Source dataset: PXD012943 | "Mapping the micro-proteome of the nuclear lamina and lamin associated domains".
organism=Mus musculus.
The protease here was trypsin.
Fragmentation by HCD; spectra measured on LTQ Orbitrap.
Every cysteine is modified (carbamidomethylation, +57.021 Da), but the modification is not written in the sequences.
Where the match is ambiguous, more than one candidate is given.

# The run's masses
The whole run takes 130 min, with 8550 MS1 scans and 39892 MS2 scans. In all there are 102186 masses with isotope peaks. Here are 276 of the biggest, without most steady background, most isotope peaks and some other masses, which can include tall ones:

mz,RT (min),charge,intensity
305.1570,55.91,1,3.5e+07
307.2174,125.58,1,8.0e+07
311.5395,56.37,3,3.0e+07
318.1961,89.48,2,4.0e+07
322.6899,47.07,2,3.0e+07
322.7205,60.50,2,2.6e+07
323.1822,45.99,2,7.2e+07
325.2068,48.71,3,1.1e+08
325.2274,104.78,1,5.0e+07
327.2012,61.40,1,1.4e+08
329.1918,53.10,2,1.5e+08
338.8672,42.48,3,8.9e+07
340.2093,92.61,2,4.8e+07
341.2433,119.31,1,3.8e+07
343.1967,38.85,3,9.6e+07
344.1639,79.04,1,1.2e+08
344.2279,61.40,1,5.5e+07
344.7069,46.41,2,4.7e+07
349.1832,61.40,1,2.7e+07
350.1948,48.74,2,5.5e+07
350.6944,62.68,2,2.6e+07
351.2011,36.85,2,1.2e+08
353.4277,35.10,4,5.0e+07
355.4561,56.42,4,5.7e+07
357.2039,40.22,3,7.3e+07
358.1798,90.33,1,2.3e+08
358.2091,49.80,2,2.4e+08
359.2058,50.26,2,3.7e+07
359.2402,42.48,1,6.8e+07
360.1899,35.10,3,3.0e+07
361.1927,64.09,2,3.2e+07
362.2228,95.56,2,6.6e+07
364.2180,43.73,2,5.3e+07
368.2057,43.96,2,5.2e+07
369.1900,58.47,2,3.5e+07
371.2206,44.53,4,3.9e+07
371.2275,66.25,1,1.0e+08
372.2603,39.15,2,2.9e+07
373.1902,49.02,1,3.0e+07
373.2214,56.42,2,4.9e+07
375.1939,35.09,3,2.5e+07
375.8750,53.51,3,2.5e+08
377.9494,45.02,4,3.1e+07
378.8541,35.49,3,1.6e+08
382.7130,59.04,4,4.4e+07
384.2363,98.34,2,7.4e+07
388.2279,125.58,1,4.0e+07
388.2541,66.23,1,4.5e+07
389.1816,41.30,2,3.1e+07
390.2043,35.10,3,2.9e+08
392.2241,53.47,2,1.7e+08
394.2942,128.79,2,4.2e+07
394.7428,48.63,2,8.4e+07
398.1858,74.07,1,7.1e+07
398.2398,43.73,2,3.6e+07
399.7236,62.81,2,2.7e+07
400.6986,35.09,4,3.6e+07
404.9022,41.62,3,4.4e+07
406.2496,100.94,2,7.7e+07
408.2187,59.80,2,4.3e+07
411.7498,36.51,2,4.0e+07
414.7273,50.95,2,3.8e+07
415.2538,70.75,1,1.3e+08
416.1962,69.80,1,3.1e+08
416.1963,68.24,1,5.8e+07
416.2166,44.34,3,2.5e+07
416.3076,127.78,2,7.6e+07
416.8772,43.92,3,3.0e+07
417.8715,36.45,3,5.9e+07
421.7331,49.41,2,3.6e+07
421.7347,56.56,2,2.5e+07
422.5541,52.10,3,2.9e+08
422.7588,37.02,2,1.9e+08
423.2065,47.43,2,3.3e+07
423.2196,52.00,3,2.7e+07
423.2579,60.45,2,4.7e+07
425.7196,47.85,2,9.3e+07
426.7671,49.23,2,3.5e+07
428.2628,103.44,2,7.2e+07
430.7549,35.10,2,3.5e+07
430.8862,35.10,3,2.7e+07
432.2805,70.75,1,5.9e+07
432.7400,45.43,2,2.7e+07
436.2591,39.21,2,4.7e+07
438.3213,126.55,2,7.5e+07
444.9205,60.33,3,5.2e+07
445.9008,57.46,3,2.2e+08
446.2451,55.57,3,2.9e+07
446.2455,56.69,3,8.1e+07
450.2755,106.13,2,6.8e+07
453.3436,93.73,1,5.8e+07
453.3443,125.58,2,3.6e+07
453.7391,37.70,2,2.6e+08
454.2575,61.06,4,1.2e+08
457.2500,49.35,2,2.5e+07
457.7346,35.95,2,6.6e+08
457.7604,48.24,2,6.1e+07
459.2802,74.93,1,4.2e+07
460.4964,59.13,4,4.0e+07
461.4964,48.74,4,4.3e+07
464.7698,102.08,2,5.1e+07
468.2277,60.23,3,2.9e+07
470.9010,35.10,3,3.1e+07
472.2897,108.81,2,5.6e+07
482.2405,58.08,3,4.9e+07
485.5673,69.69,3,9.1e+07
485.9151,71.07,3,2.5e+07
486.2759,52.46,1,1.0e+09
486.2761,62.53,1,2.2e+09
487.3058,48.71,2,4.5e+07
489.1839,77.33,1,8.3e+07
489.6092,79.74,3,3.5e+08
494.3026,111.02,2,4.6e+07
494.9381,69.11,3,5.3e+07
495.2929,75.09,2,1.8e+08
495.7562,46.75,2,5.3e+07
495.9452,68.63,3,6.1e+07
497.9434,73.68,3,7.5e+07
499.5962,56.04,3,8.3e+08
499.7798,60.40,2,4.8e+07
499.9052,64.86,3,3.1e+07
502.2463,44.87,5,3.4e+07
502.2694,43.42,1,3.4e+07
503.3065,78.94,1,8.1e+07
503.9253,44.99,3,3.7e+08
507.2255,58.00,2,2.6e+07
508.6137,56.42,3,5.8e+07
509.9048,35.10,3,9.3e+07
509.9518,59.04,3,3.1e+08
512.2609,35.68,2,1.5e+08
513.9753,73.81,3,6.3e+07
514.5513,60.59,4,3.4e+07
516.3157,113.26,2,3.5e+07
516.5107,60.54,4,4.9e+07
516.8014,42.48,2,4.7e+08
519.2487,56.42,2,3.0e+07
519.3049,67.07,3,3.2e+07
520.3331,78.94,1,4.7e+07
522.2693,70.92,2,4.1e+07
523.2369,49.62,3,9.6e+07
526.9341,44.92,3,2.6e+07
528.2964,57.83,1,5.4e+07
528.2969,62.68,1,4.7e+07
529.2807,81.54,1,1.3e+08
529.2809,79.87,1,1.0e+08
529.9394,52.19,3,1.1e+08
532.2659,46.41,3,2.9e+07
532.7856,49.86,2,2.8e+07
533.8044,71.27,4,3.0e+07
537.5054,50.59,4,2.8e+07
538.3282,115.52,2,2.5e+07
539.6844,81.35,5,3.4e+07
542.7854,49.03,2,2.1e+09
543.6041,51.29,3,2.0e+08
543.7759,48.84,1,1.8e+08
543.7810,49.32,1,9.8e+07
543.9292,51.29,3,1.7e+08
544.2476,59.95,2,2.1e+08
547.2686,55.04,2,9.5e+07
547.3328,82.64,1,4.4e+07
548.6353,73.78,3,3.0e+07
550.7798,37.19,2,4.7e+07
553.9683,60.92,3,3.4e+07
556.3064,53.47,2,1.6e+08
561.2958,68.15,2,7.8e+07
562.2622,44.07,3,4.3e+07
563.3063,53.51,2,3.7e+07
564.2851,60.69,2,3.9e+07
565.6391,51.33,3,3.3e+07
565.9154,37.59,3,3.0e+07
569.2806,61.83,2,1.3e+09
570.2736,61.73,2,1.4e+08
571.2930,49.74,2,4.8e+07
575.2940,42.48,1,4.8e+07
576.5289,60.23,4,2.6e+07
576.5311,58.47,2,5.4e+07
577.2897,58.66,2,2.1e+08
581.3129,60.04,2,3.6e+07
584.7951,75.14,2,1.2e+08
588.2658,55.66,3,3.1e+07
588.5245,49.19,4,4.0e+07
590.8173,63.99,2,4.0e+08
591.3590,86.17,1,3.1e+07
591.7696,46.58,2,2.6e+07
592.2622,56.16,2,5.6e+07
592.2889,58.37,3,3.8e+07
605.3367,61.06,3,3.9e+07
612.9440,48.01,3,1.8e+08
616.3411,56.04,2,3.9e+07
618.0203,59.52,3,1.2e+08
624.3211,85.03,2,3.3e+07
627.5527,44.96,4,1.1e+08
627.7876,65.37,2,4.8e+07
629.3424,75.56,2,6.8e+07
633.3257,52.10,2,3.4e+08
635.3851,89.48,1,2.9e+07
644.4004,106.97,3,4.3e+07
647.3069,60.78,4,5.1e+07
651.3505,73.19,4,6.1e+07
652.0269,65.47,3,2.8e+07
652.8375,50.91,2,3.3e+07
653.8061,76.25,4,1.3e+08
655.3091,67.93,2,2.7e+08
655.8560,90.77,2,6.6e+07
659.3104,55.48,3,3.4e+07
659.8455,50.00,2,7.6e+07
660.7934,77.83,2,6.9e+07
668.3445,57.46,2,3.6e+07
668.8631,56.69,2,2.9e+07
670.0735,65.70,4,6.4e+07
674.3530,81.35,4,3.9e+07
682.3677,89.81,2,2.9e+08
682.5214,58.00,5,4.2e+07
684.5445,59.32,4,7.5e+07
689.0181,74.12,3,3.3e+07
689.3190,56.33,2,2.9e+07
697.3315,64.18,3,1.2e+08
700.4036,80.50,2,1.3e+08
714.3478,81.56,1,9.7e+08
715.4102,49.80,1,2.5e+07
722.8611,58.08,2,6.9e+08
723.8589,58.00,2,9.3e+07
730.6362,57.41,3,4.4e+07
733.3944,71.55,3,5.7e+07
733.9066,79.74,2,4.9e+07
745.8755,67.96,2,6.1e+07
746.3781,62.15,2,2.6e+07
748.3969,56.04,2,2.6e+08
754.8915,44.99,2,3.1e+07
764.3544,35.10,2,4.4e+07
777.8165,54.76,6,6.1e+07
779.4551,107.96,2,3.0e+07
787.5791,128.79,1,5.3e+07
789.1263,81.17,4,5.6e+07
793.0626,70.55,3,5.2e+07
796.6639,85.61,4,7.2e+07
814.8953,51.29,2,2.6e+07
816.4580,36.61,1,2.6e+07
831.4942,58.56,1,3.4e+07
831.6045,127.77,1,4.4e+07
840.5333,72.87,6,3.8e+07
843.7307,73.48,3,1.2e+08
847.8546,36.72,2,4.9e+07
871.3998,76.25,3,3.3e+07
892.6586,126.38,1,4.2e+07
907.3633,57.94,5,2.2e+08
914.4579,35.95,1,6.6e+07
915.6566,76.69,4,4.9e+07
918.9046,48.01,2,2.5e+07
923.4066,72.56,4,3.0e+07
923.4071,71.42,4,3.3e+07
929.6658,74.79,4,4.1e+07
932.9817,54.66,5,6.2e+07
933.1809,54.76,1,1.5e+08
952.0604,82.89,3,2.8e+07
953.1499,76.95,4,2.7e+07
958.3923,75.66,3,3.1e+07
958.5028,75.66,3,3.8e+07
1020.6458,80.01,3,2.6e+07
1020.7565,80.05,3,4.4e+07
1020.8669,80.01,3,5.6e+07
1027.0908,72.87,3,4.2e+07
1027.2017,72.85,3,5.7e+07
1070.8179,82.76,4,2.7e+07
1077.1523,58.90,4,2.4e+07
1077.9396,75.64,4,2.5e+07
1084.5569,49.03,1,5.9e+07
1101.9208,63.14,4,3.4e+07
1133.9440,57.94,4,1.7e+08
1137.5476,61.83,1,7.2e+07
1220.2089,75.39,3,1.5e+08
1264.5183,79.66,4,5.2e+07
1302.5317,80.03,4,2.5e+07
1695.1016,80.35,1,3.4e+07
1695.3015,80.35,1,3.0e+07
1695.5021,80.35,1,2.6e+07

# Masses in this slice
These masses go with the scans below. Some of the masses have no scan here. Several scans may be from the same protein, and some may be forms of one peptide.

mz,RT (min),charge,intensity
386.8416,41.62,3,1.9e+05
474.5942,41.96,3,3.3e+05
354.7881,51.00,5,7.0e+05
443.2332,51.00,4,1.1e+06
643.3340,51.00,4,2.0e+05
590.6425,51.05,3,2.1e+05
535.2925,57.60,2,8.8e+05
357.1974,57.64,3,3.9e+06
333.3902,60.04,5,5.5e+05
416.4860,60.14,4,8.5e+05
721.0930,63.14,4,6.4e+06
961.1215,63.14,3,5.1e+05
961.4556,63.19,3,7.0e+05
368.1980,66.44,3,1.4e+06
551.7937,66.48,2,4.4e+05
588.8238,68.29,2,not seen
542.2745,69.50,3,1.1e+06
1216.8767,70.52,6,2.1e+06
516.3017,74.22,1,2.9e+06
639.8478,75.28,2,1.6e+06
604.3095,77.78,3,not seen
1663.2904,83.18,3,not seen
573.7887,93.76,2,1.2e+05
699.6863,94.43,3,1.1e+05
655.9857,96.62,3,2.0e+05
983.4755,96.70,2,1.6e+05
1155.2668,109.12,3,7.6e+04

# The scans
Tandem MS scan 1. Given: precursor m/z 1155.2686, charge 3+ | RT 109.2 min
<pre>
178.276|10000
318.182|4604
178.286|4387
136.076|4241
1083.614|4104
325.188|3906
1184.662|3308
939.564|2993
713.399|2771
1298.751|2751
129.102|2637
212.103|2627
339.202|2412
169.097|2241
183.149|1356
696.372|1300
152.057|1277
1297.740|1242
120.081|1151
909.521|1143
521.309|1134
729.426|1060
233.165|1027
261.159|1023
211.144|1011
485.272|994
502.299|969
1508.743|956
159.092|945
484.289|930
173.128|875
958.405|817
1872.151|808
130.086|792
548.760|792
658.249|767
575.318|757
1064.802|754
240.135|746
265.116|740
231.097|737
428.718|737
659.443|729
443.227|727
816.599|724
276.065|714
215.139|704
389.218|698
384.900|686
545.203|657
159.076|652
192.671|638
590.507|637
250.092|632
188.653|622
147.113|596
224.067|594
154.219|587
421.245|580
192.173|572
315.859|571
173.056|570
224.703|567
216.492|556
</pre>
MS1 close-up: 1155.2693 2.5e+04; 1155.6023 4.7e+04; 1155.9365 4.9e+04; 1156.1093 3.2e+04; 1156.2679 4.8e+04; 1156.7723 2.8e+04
Likeliest peptide: FLGAPNLPVYTVDCSSSGTSILTGSPIQVQNIK, fairly confident
Assigned peaks:
b3: 318.182
immonium Y: 136.076
y10: 1083.614
int. PNL: 325.188
y11: 1184.662
y8: 939.564
b7: 713.399
y1-H2O: 129.102
int. PIQ: 339.202
b7-NH3: 696.372
y12: 1297.740
immonium F: 120.081
b9: 909.521
int. PNLPV: 521.309
y6: 729.426
a2: 233.165
b2: 261.159
y4-NH3: 485.272
y4: 502.299
y4-H2O: 484.289
y1-NH3: 130.086
b4: 389.218
y1: 147.113

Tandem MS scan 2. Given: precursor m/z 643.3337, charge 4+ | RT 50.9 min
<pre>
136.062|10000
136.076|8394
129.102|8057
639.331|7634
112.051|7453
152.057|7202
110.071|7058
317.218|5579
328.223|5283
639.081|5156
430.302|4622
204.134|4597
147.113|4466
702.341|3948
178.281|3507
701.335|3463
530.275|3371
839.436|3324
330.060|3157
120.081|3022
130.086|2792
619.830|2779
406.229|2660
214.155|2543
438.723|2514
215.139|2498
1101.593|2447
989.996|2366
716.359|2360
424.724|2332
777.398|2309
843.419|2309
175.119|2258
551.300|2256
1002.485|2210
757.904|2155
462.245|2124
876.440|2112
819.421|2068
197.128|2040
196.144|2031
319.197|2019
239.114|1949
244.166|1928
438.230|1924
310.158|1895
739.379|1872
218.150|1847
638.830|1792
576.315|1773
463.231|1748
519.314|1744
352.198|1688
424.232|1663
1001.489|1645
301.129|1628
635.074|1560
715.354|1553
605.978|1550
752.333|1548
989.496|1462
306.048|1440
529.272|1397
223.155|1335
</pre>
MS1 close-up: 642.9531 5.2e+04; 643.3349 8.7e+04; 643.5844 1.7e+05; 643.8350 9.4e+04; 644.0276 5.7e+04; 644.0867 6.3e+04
Likeliest peptide: QLTHIYHYYIHGPKGNEISTAK, confident
Assigned peaks:
immonium Y: 136.076
y1-H2O: 129.102
p-NH3++++ 13C: 639.331
immonium H: 110.071
p-NH3++++: 639.081
y1: 147.113
y15++: 839.436
y1-NH3: 130.086
y12++: 619.830
y4: 406.229
a2: 214.155
b7-NH3++: 438.723
y11: 1101.593
y17++ 13C: 989.996
y11++: 551.300
y14++: 757.904
b4-H2O: 462.245
y8: 819.421
y3: 319.197
b7-H2O++: 438.230
b6-NH3: 739.379
y2: 218.150
p-H2O++++: 638.830
b5-NH3: 576.315
b4-NH3: 463.231
y5: 519.314
int. LTH: 352.198
y17++: 989.496

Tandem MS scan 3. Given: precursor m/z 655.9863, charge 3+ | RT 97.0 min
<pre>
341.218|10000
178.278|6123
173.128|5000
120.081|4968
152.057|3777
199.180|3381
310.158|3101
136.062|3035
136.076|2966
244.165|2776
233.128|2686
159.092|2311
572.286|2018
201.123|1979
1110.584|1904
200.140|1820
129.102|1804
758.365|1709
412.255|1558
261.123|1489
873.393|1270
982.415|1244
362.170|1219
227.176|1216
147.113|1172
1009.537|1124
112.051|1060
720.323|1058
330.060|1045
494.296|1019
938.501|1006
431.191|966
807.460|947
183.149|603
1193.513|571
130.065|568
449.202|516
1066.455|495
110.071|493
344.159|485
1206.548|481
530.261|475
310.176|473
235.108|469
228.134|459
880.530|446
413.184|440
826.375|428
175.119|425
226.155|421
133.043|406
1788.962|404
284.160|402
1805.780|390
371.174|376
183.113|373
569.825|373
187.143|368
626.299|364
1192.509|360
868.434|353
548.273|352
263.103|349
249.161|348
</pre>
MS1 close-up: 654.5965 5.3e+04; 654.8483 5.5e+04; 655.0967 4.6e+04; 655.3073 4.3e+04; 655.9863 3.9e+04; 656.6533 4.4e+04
Likeliest peptide: LIPYTSVGDFDWCAPPK, confident
Assigned peaks:
y3: 341.218
immonium F: 120.081
a2: 199.180
immonium Y: 136.076
y2: 244.165
immonium W: 159.092
y5: 572.286
y1-H2O: 129.102
y6: 758.365
y4: 412.255
y7: 873.393
int. PYT: 362.170
b2: 227.176
y1: 147.113
int. PYTS: 449.202
int. PYT-H2O: 344.159
y2-H2O: 226.155
immonium C(cam): 133.043
y6-NH3++: 371.174
y10: 1192.509
int. PYTSV: 548.273

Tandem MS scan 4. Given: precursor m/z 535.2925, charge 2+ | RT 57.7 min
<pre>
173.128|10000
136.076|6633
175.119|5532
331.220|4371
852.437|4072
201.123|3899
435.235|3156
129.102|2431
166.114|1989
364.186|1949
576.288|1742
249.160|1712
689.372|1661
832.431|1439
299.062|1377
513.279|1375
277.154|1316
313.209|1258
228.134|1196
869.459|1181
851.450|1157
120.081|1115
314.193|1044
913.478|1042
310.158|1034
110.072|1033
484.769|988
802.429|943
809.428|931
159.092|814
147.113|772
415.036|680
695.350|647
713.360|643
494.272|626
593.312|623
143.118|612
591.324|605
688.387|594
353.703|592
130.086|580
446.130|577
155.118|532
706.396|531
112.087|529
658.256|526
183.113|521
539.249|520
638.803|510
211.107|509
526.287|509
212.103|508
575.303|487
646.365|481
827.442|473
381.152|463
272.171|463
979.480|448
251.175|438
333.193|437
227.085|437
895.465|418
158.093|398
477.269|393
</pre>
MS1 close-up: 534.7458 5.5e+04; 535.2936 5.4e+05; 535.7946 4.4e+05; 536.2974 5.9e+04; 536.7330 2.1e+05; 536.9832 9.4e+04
Likeliest peptide: TVYLFDRR, confident
Assigned peaks:
a2: 173.128
immonium Y: 136.076
y1: 175.119
y2: 331.220
y6-NH3: 852.437
b2: 201.123
y6++: 435.235
b3: 364.186
y4-NH3: 576.288
int. YL-CO: 249.160
y5-NH3: 689.372
int. YL: 277.154
y2-H2O: 313.209
y6: 869.459
y6-H2O: 851.450
immonium F: 120.081
y2-NH3: 314.193
y7++: 484.769
y4: 593.312
y5-H2O: 688.387
y5++: 353.703
y5: 706.396
immonium R-NH3: 112.087
b2-H2O: 183.113
int. YLFD: 539.249
p-H2O++: 526.287
y4-H2O: 575.303
b7: 895.465
y1-NH3: 158.093
b4: 477.269
Likely also present: YNDQHIPGSPFTAR, charge 3, m/z 534.93; its peaks: y4 494.272, y5 591.324, b5 658.256, y8 832.431

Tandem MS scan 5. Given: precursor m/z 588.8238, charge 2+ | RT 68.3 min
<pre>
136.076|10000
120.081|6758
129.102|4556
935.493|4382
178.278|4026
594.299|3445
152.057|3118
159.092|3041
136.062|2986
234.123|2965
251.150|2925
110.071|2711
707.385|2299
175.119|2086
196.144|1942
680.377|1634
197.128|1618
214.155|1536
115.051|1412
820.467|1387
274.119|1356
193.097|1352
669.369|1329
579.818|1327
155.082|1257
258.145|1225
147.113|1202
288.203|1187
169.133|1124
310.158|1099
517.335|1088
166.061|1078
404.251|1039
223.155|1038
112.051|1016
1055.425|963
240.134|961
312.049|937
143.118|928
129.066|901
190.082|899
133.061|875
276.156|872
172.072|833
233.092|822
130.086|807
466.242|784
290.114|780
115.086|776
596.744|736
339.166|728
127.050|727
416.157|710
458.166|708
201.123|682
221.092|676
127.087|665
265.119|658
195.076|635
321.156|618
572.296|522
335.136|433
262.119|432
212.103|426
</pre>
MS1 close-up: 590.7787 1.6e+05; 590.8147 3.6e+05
Likeliest peptide: QIDLIQQYR, confident
Assigned peaks:
immonium Y: 136.076
y7: 935.493
y4: 594.299
y5: 707.385
y1: 175.119
a2: 214.155
y6: 820.467
p-H2O++: 579.818
y3: 466.242
b3-H2O: 339.166
y2-NH3: 321.156

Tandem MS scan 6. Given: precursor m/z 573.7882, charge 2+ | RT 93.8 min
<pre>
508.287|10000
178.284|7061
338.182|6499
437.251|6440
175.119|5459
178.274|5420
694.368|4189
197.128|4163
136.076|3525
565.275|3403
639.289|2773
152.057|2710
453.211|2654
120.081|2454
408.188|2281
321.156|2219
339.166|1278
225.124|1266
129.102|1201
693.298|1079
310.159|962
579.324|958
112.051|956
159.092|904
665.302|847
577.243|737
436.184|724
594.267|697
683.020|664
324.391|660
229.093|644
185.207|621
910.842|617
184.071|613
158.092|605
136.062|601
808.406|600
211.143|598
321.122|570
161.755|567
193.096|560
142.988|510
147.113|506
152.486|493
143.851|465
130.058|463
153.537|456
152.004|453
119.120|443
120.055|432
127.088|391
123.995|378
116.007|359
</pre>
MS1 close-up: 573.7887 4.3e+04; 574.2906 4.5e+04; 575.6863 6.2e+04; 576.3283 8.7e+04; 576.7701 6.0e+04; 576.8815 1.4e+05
Likeliest peptide: [-17.0265]-QLNNWAVYR, confident
Assigned peaks:
y4: 508.287
y2: 338.182
y3: 437.251
y1: 175.119
y5: 694.368
a2: 197.128
immonium Y: 136.076
p-NH3++: 565.275
b5: 639.289
b4: 453.211
b3-H2O: 321.156
b3: 339.166
b2: 225.124
b6-NH3: 693.298
immonium W: 159.092
b4-NH3: 436.184
int. NN: 229.093
y1-NH3: 158.092
y6: 808.406

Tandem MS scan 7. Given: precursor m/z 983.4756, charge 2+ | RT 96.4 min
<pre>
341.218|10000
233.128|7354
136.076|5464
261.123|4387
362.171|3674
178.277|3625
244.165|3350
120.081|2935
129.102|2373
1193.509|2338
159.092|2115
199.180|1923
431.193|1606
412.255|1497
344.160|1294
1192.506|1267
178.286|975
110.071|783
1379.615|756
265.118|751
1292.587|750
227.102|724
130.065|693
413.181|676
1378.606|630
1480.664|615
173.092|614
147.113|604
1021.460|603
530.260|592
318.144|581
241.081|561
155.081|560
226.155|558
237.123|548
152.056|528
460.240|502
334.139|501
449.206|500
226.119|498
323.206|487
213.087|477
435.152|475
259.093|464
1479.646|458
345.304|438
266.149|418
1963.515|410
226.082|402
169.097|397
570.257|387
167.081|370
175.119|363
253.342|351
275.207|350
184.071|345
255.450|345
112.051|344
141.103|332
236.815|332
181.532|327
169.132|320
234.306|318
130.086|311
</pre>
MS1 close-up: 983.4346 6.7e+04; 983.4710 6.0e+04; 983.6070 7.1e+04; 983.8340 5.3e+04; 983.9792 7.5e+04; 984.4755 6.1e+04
The same neutral mass as scan 3, in a different charge state. The peaks in common include scan 3's y1, y2, y3, y4 and y10.
Likeliest peptide: LIPYTSVGDFDWCAPPK, fairly confident
Assigned peaks:
y3: 341.218
immonium Y: 136.076
int. PYT: 362.171
y2: 244.165
immonium F: 120.081
y1-H2O: 129.102
immonium W: 159.092
a2: 199.180
y4: 412.255
int. PYT-H2O: 344.160
y10: 1192.506
y12 13C: 1379.615
y12: 1378.606
y1: 147.113
y2-H2O: 226.155
y3-H2O: 323.206
int. GDFD: 435.152
y13: 1479.646
int. APP: 266.149
y1-NH3: 130.086

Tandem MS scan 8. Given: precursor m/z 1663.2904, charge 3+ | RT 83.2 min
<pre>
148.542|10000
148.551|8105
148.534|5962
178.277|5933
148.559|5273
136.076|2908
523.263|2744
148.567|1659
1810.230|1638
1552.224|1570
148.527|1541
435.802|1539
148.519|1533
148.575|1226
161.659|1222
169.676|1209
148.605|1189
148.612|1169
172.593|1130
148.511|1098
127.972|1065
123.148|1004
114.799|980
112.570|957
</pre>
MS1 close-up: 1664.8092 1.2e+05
Likeliest peptide: unassigned

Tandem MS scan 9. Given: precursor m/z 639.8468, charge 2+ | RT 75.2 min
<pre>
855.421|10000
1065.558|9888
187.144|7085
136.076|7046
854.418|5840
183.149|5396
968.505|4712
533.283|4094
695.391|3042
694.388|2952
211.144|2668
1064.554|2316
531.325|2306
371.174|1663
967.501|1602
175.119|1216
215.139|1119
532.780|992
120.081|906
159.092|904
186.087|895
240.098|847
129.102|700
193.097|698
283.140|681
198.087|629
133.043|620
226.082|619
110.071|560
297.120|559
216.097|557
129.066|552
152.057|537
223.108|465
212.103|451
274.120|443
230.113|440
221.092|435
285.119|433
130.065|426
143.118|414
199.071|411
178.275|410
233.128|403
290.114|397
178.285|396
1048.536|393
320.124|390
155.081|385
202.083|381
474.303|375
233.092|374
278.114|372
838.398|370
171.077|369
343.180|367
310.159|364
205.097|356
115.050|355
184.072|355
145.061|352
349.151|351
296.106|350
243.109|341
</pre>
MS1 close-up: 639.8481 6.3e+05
Likeliest peptide: TLPLCYGSIVR, confident
Assigned peaks:
a2: 187.144
immonium Y: 136.076
y7: 854.418
y6: 694.388
y9: 1064.554
y5: 531.325
int. PLC: 371.174
y8: 967.501
y1: 175.119
b2: 215.139
y9++: 532.780
immonium C(cam): 133.043
y4: 474.303

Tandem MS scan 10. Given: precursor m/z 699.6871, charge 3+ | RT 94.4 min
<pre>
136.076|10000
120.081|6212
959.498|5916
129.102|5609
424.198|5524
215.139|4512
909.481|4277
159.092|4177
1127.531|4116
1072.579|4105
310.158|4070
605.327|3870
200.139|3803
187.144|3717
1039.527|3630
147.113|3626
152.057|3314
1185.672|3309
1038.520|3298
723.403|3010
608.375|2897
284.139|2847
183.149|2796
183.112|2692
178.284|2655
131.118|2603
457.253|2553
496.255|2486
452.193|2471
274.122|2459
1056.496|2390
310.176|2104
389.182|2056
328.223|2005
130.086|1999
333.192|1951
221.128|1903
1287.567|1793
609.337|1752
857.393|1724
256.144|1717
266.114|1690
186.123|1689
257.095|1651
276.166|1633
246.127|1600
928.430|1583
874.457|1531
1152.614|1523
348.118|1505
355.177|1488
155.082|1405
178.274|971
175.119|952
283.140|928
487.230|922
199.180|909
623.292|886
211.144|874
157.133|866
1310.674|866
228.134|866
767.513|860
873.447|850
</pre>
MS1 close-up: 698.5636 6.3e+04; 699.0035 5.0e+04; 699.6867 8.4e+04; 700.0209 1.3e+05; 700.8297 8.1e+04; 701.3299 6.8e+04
Likeliest peptide: QGPWATFSAIEWDGKIYK, fairly confident
Assigned peaks:
immonium Y: 136.076
immonium F: 120.081
y1-H2O: 129.102
y7: 909.481
immonium W: 159.092
y8 13C: 1039.527
y1: 147.113
y8: 1038.520
y6: 723.403
y5: 608.375
b4-NH3: 452.193
y2: 310.176
y1-NH3: 130.086
b8-H2O: 857.393
b3-NH3: 266.114
b9-H2O: 928.430
int. PWA: 355.177
b3: 283.140
int. WDGK: 487.230
b6-H2O: 623.292

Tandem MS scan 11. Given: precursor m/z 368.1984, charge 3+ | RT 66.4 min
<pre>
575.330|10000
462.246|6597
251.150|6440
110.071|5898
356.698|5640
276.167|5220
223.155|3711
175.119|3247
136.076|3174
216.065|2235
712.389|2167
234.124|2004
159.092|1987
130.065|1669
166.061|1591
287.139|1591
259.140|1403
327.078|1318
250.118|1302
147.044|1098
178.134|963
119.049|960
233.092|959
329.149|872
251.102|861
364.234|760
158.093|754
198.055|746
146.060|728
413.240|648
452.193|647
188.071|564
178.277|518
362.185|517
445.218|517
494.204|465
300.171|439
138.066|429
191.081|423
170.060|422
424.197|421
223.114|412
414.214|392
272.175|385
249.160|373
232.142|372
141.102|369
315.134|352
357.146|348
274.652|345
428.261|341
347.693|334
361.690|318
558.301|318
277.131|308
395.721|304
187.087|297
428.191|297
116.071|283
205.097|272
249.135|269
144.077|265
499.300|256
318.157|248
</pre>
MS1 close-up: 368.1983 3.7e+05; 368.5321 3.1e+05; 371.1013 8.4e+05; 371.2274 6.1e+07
Likeliest peptide: NYLHLWTR, confident
Assigned peaks:
y4: 575.330
y3: 462.246
int. LH: 251.150
immonium H: 110.071
y5++: 356.698
y2: 276.167
int. LH-CO: 223.155
y1: 175.119
immonium Y: 136.076
y5: 712.389
immonium W: 159.092
y2-NH3: 259.140
a2: 250.118
int. LHL: 364.234
y1-NH3: 158.093
y6++: 413.240
y3-NH3: 445.218
int. LW: 300.171
y3-NH3++: 223.114
b6++: 414.214
int. LW-CO: 272.175
y5-H2O++: 347.693
y4-NH3: 558.301

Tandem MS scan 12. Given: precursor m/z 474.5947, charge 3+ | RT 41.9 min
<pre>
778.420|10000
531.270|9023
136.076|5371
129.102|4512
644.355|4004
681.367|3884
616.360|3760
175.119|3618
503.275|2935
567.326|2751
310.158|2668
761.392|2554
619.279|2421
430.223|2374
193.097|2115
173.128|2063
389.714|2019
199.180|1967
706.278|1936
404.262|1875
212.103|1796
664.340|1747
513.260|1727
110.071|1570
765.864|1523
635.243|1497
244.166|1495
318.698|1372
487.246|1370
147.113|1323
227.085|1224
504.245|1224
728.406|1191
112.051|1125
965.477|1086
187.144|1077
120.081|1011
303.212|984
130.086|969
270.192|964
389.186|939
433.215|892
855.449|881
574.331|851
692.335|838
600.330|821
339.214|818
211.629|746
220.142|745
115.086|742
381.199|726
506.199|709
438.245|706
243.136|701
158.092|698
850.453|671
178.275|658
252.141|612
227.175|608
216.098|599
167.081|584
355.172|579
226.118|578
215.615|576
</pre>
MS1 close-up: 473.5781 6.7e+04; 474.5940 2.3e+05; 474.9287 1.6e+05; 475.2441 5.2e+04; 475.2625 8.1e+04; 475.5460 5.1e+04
Likeliest peptide: RLCTLPNYTKR, confident
Assigned peaks:
y6: 778.420
b4: 531.270
immonium Y: 136.076
b5: 644.355
y5: 681.367
a5: 616.360
y1: 175.119
a4: 503.275
y4: 567.326
y6-NH3: 761.392
b3: 430.223
y6++: 389.714
y3: 404.262
int. PN: 212.103
y5-NH3: 664.340
b4-H2O: 513.260
y2: 303.212
b2: 270.192
b7: 855.449
y6-NH3++: 381.199
y1-NH3: 158.092
b3++: 215.615

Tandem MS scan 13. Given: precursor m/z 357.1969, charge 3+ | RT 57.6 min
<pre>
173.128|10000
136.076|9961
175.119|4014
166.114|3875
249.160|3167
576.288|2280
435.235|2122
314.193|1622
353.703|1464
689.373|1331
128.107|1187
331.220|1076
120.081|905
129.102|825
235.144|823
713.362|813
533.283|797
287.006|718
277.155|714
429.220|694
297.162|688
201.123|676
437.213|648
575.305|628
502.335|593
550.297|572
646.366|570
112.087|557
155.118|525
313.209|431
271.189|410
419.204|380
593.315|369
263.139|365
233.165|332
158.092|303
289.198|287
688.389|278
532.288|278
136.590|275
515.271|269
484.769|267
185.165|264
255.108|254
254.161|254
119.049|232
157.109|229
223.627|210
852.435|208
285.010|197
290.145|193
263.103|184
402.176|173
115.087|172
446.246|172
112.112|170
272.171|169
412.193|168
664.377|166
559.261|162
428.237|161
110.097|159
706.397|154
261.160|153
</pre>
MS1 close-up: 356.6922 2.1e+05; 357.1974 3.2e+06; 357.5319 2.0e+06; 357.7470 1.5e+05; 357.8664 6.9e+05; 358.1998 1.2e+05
The same neutral mass as scan 4, at another charge and at about the same time. Shared peaks include scan 4's b2, y1, y2, y4, y5, y5++, y6++ and y7++.
Likeliest peptide: TVYLFDRR, confident
Assigned peaks:
a2: 173.128
immonium Y: 136.076
y1: 175.119
y2++: 166.114
int. YL-CO: 249.160
y4-NH3: 576.288
y6++: 435.235
y2-NH3: 314.193
y5++: 353.703
y5-NH3: 689.373
y2: 331.220
immonium F: 120.081
int. VY-CO: 235.144
int. YL: 277.155
y3-NH3: 429.220
y4++: 297.162
b2: 201.123
y4-H2O: 575.305
immonium R-NH3: 112.087
y2-H2O: 313.209
int. FDR: 419.204
y4: 593.315
int. VY: 263.139
int. LF-CO: 233.165
y1-NH3: 158.092
y5-H2O: 688.389
int. LFDR: 532.288
y7++: 484.769
y1-H2O: 157.109
y3++: 223.627
y6-NH3: 852.435
int. FD: 263.103
y3: 446.246
y3-H2O: 428.237
y5: 706.397
int. LF: 261.160

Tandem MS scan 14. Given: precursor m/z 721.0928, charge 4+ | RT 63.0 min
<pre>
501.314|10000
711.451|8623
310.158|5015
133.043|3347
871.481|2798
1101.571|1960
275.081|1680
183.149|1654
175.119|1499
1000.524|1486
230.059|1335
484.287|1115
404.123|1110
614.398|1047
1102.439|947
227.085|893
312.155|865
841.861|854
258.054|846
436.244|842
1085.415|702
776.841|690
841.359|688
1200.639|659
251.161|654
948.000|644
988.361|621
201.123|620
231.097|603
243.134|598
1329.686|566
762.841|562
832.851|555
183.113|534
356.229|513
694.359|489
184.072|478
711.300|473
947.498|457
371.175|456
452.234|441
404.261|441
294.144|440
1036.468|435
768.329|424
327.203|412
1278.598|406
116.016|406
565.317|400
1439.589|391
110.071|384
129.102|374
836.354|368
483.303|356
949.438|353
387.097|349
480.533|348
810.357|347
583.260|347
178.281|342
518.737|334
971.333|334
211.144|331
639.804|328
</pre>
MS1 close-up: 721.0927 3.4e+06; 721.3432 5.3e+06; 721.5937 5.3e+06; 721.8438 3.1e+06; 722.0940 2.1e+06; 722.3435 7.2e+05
Likeliest peptide: CNESLCHSPK[+226.0776]IEVTECPIPTKR, fairly confident
Assigned peaks:
y4: 501.314
y6: 711.451
a1: 133.043
y7: 871.481
y9: 1101.571
b2: 275.081
int. PI-CO: 183.149
y1: 175.119
y8: 1000.524
y4-NH3: 484.287
b3: 404.123
y5: 614.398
b12++ 13C: 841.861
b2-NH3: 258.054
y7++: 436.244
b9: 1085.415
b11++: 776.841
b12++: 841.359
y10: 1200.639
y4++: 251.161
y14++ 13C: 948.000
b8: 988.361
int. SL: 201.123
int. TE: 231.097
int. IE: 243.134
y11: 1329.686
b12-NH3++: 832.851
int. SL-H2O: 183.113
y6++: 356.229
int. PK[+226.0776]IE: 694.359
y14++: 947.498
int. CPI: 371.175
int. PK[+226.0776]: 452.234
y3: 404.261
b11-NH3++: 768.329
int. PTK: 327.203
int. PK[+226.0776]I: 565.317
b10: 1439.589
immonium H: 110.071
y4-H2O: 483.303
b3-NH3: 387.097
b10+++: 480.533
b8-NH3: 971.333
int. PI: 211.144

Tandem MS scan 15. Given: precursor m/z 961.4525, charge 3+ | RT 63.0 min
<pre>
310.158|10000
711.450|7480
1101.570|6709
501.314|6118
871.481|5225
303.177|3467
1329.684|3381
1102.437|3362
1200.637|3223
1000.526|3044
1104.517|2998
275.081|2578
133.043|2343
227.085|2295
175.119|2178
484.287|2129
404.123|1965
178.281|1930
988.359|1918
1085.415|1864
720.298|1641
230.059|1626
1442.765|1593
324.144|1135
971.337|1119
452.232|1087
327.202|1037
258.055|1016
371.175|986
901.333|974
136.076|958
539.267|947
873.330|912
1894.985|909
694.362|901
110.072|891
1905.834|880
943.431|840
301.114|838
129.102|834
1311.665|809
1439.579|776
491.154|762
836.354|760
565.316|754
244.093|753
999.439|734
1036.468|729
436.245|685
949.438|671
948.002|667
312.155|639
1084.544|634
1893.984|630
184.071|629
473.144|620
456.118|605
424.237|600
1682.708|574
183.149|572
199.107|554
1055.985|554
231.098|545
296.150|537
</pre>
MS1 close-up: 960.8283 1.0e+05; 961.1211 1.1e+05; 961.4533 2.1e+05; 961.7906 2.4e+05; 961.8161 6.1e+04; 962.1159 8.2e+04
Likeliest peptide: CNESLCHSPK[+226.0776]IEVTECPIPTKR with an M+1 precursor, fairly confident
Assigned peaks:
y6: 711.450
y9: 1101.570
y4: 501.314
y7: 871.481
y11: 1329.684
y10: 1200.637
y8: 1000.526
b2: 275.081
a1: 133.043
y1: 175.119
y4-NH3: 484.287
b3: 404.123
b8: 988.359
b9: 1085.415
b10++: 720.298
y12: 1442.765
b8-NH3: 971.337
int. PK[+226.0776]: 452.232
int. PTK: 327.202
b2-NH3: 258.055
int. CPI: 371.175
b7: 901.333
int. SPK[+226.0776]: 539.267
a7: 873.330
y14 13C: 1894.985
int. PK[+226.0776]IE: 694.362
immonium H: 110.072
y11-H2O: 1311.665
b10: 1439.579
b4: 491.154
int. PK[+226.0776]I: 565.316
int. NE: 244.093
y7++: 436.245
y9-NH3: 1084.544
y14: 1893.984
b4-H2O: 473.144
int. PK[+226.0776]-CO: 424.237
int. PT: 199.107
int. TE: 231.098

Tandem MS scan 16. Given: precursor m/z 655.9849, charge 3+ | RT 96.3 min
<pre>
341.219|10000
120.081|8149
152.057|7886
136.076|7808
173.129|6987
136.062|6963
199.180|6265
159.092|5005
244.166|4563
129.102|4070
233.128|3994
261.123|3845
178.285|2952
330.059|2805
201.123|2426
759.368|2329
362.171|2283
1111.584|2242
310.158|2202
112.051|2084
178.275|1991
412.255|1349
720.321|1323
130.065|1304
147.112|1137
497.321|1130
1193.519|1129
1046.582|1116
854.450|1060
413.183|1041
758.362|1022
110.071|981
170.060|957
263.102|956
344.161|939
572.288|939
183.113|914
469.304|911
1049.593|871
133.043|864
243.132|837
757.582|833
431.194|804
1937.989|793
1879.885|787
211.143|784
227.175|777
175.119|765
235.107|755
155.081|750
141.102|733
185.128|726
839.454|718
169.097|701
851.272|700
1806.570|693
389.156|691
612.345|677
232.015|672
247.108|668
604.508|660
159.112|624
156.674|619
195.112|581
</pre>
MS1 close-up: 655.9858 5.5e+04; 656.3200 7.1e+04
The same neutral mass as scan 7, in a different charge state and at about the same time. Recurring here: that scan's y1, y2, y3 and y4.
Likeliest peptide: LIPYTSVGDFDWCAPPK, fairly confident
Assigned peaks:
y3: 341.219
immonium F: 120.081
immonium Y: 136.076
a2: 199.180
immonium W: 159.092
y2: 244.166
y1-H2O: 129.102
int. PYT: 362.171
y4: 412.255
y1: 147.112
y6: 758.362
int. PYT-H2O: 344.161
y5: 572.288
immonium C(cam): 133.043
b2: 227.175

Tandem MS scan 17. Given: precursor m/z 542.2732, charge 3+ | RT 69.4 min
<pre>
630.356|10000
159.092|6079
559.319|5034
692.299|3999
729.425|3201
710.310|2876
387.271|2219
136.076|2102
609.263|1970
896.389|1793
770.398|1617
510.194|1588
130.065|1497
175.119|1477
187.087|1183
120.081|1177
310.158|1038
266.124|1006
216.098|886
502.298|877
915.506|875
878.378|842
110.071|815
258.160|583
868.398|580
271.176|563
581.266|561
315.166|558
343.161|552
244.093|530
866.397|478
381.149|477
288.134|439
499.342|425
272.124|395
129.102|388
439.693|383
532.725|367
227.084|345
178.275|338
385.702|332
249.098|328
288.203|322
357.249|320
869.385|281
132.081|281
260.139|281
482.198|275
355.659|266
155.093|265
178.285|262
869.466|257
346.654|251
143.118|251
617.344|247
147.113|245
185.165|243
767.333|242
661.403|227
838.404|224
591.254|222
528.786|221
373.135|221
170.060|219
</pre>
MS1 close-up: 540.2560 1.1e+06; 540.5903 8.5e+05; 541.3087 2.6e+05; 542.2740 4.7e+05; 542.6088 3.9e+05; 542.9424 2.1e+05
Likeliest peptide: HQDEVTWVAGDVIR, confident
Assigned peaks:
y6: 630.356
immonium W: 159.092
y5: 559.319
b6-H2O: 692.299
y7: 729.425
b6: 710.310
y3: 387.271
b5: 609.263
b7: 896.389
b4: 510.194
y1: 175.119
b2: 266.124
int. QD-CO: 216.098
y4: 502.298
y8: 915.506
b7-H2O: 878.378
immonium H: 110.071
a7: 868.398
y2-NH3: 271.176
a5: 581.266
int. VAGD: 343.161
int. QD: 244.093
b3: 381.149
int. TW: 288.134
int. GDV: 272.124
b7-H2O++: 439.693
b2-NH3: 249.098
y2: 288.203
int. TW-CO: 260.139
a4: 482.198
b6++: 355.659
b6-H2O++: 346.654
b5-H2O: 591.254
int. QDE: 373.135

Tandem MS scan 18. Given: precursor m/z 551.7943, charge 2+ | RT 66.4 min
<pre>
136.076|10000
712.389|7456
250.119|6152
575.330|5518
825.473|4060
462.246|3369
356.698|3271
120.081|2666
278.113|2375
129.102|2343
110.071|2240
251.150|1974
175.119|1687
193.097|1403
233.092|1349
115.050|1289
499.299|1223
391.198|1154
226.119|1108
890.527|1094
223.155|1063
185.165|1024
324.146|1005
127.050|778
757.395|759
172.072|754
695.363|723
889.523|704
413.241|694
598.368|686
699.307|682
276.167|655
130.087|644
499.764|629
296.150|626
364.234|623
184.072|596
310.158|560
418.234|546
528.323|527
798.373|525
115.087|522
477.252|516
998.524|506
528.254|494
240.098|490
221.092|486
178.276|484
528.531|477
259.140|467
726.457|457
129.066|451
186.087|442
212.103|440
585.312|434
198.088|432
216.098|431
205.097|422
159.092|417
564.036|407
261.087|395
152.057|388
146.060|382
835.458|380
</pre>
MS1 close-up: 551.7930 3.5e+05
The same neutral mass as scan 11, in a different charge state and at about the same time. Recurring here: that scan's y1, y2, y3, y4, y5, y5++ and y6++.
Likeliest peptide: NYLHLWTR, confident
Assigned peaks:
immonium Y: 136.076
y5: 712.389
a2: 250.119
y4: 575.330
y6: 825.473
y3: 462.246
y5++: 356.698
b2: 278.113
immonium H: 110.071
int. LH: 251.150
y1: 175.119
b3: 391.198
int. LH-CO: 223.155
y5-NH3: 695.363
y6++: 413.241
y2: 276.167
int. LHL: 364.234
b4: 528.254
y2-NH3: 259.140
immonium W: 159.092
b2-NH3: 261.087
Likely also present: HWPFMVVNDAGRPK, charge 3, m/z 551.95; its peaks: b2 324.146, y5 528.323, b5 699.307, y7 757.395, b6 798.373

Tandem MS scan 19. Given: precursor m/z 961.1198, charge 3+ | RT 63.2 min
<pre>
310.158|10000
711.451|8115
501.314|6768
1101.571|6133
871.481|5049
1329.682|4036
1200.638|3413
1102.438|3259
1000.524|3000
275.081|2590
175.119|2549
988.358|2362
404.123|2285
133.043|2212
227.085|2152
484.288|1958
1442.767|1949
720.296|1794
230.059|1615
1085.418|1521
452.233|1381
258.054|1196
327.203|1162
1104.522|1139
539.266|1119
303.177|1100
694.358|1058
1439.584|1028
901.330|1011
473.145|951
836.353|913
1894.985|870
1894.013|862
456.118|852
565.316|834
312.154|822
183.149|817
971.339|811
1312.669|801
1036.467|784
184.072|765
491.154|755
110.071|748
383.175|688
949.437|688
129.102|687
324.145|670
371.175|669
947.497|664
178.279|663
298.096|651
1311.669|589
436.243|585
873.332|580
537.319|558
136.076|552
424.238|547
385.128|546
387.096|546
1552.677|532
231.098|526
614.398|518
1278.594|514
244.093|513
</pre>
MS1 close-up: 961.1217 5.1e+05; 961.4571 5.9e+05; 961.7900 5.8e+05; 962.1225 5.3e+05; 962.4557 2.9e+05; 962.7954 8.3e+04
Same neutral mass as scan 14, at another charge and at about the same time. Shared peaks include that scan's y6, y7, y7++, y8, y9, y10, y11 and y14++.
Likeliest peptide: CNESLCHSPK[+226.0776]IEVTECPIPTKR, fairly confident
Assigned peaks:
y6: 711.451
y4: 501.314
y9: 1101.571
y7: 871.481
y11: 1329.682
y10: 1200.638
y8: 1000.524
b2: 275.081
y1: 175.119
b8: 988.358
b3: 404.123
a1: 133.043
y4-NH3: 484.288
y12: 1442.767
b10++: 720.296
b9: 1085.418
int. PK[+226.0776]: 452.233
b2-NH3: 258.054
int. PTK: 327.203
int. SPK[+226.0776]: 539.266
int. PK[+226.0776]IE: 694.358
b10: 1439.584
b7: 901.330
b4-H2O: 473.145
int. PK[+226.0776]I: 565.316
b8-NH3: 971.339
y11-H2O 13C: 1312.669
b4: 491.154
immonium H: 110.071
int. CPI: 371.175
y14++: 947.497
int. CH: 298.096
y11-H2O: 1311.669
y7++: 436.243
a7: 873.332
int. PK[+226.0776]-CO: 424.238
int. CHS: 385.128
b3-NH3: 387.096
b11: 1552.677
int. TE: 231.098
y5: 614.398
int. NE: 244.093

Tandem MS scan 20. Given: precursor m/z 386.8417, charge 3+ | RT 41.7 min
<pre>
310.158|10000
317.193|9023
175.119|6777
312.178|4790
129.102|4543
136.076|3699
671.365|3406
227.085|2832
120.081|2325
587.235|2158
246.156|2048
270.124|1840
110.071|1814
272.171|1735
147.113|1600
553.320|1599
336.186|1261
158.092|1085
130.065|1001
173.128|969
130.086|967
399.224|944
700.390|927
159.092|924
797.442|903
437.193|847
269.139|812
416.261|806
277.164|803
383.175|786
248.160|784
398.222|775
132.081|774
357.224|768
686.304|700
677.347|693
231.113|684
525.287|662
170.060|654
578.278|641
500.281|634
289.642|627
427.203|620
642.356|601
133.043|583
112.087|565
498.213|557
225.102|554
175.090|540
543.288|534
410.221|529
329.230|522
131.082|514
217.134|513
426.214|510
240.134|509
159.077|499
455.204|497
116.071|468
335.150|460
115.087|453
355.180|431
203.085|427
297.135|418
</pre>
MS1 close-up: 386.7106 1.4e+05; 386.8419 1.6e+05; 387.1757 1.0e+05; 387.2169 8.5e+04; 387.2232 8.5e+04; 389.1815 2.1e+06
Likeliest peptide: QWGTVCDHR, confident
Assigned peaks:
y1: 175.119
y2: 312.178
y4: 587.235
immonium H: 110.071
y1-NH3: 158.092
immonium W: 159.092
y5: 686.304
y3: 427.203
immonium C(cam): 133.043
immonium R-NH3: 112.087
b4-H2O: 455.204
b2-H2O: 297.135

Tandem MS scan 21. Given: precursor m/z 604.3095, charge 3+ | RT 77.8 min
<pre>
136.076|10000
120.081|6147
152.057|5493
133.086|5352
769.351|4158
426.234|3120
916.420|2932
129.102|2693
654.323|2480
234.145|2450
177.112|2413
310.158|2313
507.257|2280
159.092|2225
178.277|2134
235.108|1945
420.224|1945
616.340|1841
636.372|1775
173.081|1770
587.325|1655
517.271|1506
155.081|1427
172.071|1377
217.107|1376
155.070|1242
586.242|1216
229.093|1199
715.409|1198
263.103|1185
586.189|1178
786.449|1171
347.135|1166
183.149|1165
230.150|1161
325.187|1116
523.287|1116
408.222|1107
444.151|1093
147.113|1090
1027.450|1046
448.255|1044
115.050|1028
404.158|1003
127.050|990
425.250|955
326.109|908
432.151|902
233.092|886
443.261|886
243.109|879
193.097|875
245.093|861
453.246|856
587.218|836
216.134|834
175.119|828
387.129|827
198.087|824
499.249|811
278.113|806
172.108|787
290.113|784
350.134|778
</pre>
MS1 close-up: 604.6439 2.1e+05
Likeliest peptide: QSKVPLNQFDFSWSK, confident
Assigned peaks:
immonium F: 120.081
y6: 769.351
b4-NH3: 426.234
y7: 916.420
y1-H2O: 129.102
y5: 654.323
y2: 234.145
y4: 507.257
immonium W: 159.092
y3: 420.224
b6-NH3: 636.372
int. PLN: 325.187
b5-NH3: 523.287
y1: 147.113
y8-NH3: 1027.450
b8++: 448.255
b4-H2O: 425.250
b4: 443.261
int. PLNQ: 453.246
y2-H2O: 216.134
b2-H2O: 198.087
int. DFS: 350.134

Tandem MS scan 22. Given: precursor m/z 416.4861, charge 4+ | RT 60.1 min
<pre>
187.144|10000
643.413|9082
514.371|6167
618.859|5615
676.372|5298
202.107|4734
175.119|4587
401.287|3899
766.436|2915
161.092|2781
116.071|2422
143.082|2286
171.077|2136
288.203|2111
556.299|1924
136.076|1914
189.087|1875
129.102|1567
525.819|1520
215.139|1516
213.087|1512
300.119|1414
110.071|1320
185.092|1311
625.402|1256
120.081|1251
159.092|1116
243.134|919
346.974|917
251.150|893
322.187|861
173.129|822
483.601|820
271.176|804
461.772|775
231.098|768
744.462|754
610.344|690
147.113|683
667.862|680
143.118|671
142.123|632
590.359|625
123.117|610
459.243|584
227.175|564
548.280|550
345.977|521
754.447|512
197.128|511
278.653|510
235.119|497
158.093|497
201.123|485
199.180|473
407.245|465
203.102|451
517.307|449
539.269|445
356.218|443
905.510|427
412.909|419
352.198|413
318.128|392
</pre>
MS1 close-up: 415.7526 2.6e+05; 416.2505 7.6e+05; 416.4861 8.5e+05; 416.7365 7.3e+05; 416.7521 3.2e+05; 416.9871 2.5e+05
Likeliest peptide: TLPDWKRPLPHFR, confident
Assigned peaks:
a2: 187.144
y9++: 618.859
y10++: 676.372
y1: 175.119
y6: 766.436
y4: 556.299
y8++: 525.819
b2: 215.139
int. PD: 213.087
immonium H: 110.071
int. PD-CO: 185.092
immonium F: 120.081
immonium W: 159.092
y2: 322.187
y11+++: 483.601
y7++: 461.772
y9-NH3++: 610.344
y10-NH3++: 667.862
y3: 459.243
b2-H2O: 197.128
y4++: 278.653
int. PH: 235.119
y1-NH3: 158.093
y8-NH3++: 517.307
y4-NH3: 539.269
y7-NH3: 905.510
y9+++: 412.909

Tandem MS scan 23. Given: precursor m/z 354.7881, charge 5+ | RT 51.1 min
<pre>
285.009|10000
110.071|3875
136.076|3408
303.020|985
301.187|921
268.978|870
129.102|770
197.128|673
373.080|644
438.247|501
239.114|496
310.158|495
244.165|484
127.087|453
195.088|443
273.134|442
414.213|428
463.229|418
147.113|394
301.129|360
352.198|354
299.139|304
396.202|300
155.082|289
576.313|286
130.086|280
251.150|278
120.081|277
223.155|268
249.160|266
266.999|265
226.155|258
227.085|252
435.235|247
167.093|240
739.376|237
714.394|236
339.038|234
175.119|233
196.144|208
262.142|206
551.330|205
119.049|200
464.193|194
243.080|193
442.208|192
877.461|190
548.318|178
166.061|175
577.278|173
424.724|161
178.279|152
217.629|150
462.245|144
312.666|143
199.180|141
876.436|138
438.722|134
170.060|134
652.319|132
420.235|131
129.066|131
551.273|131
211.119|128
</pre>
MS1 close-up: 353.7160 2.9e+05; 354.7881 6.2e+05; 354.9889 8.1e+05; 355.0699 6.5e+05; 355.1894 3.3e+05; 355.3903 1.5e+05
Likeliest peptide: QLTHIYHYYIHGPK, confident
Assigned peaks:
immonium H: 110.071
immonium Y: 136.076
y3: 301.187
y1-H2O: 129.102
y4: 438.247
y2: 244.165
int. HIY: 414.213
b4-NH3: 463.229
y1: 147.113
int. LTH: 352.198
b5-NH3: 576.313
y1-NH3: 130.086
y2-H2O: 226.155
b6-NH3: 739.376
y6: 714.394
y5: 551.330
int. YHY: 464.193
y7: 877.461
int. IYHY: 577.278
b4-H2O: 462.245
b7-NH3: 876.436
b7-NH3++: 438.722
y4-H2O: 420.235
int. HIYH: 551.273

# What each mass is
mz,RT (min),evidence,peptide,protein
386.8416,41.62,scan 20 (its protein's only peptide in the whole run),QWGTVCDHR,Loxl4 (rests on one peptide)
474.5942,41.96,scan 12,RLCTLPNYTKR,Smchd1
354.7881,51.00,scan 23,QLTHIYHYYIHGPK,Smchd1
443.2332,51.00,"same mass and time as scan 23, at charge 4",QLTHIYHYYIHGPK,Smchd1
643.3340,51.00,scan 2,QLTHIYHYYIHGPKGNEISTAK,Smchd1
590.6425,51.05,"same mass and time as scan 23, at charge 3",QLTHIYHYYIHGPK,Smchd1
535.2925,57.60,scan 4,TVYLFDRR,Smchd1
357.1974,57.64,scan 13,TVYLFDRR,Smchd1
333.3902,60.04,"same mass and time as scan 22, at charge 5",TLPDWKRPLPHFR,Smchd1
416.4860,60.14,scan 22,TLPDWKRPLPHFR,Smchd1
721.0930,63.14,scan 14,CNESLCHSPK[+226.0776]IEVTECPIPTKR,Smchd1
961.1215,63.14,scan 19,CNESLCHSPK[+226.0776]IEVTECPIPTKR,Smchd1
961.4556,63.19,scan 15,CNESLCHSPK[+226.0776]IEVTECPIPTKR with an M+1 precursor,Smchd1
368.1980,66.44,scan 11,NYLHLWTR,Smchd1
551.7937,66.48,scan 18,NYLHLWTR,Smchd1
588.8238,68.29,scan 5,QIDLIQQYR,Smchd1
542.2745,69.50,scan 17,HQDEVTWVAGDVIR,Smchd1
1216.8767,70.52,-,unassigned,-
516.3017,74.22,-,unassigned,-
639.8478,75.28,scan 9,TLPLCYGSIVR,Smchd1
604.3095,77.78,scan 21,QSKVPLNQFDFSWSK,Ddx18
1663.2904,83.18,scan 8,unassigned,-
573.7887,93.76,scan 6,[-17.0265]-QLNNWAVYR,Smchd1
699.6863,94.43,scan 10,QGPWATFSAIEWDGKIYK,Smchd1
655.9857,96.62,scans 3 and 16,LIPYTSVGDFDWCAPPK,Smchd1
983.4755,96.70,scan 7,LIPYTSVGDFDWCAPPK,Smchd1
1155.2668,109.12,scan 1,FLGAPNLPVYTVDCSSSGTSILTGSPIQVQNIK,Smchd1

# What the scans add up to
- Scans 1, 2, 3, 4, 5, 6, 7, 9, 10, 11, 12, 13, 14, 15, 16, 17, 18, 19, 22 and 23: 14 peptides of Structural maintenance of chromosomes flexible hinge domain-containing protein 1 (Smchd1, Q6P5D8). These scans cover residues 27-34, 193-201, 337-366, 480-496, 593-610, 620-630, 972-1004, 1055-1068, 1709-1719, 1784-1796, 1906-1914 and 1968-1989 of its 2007 residues.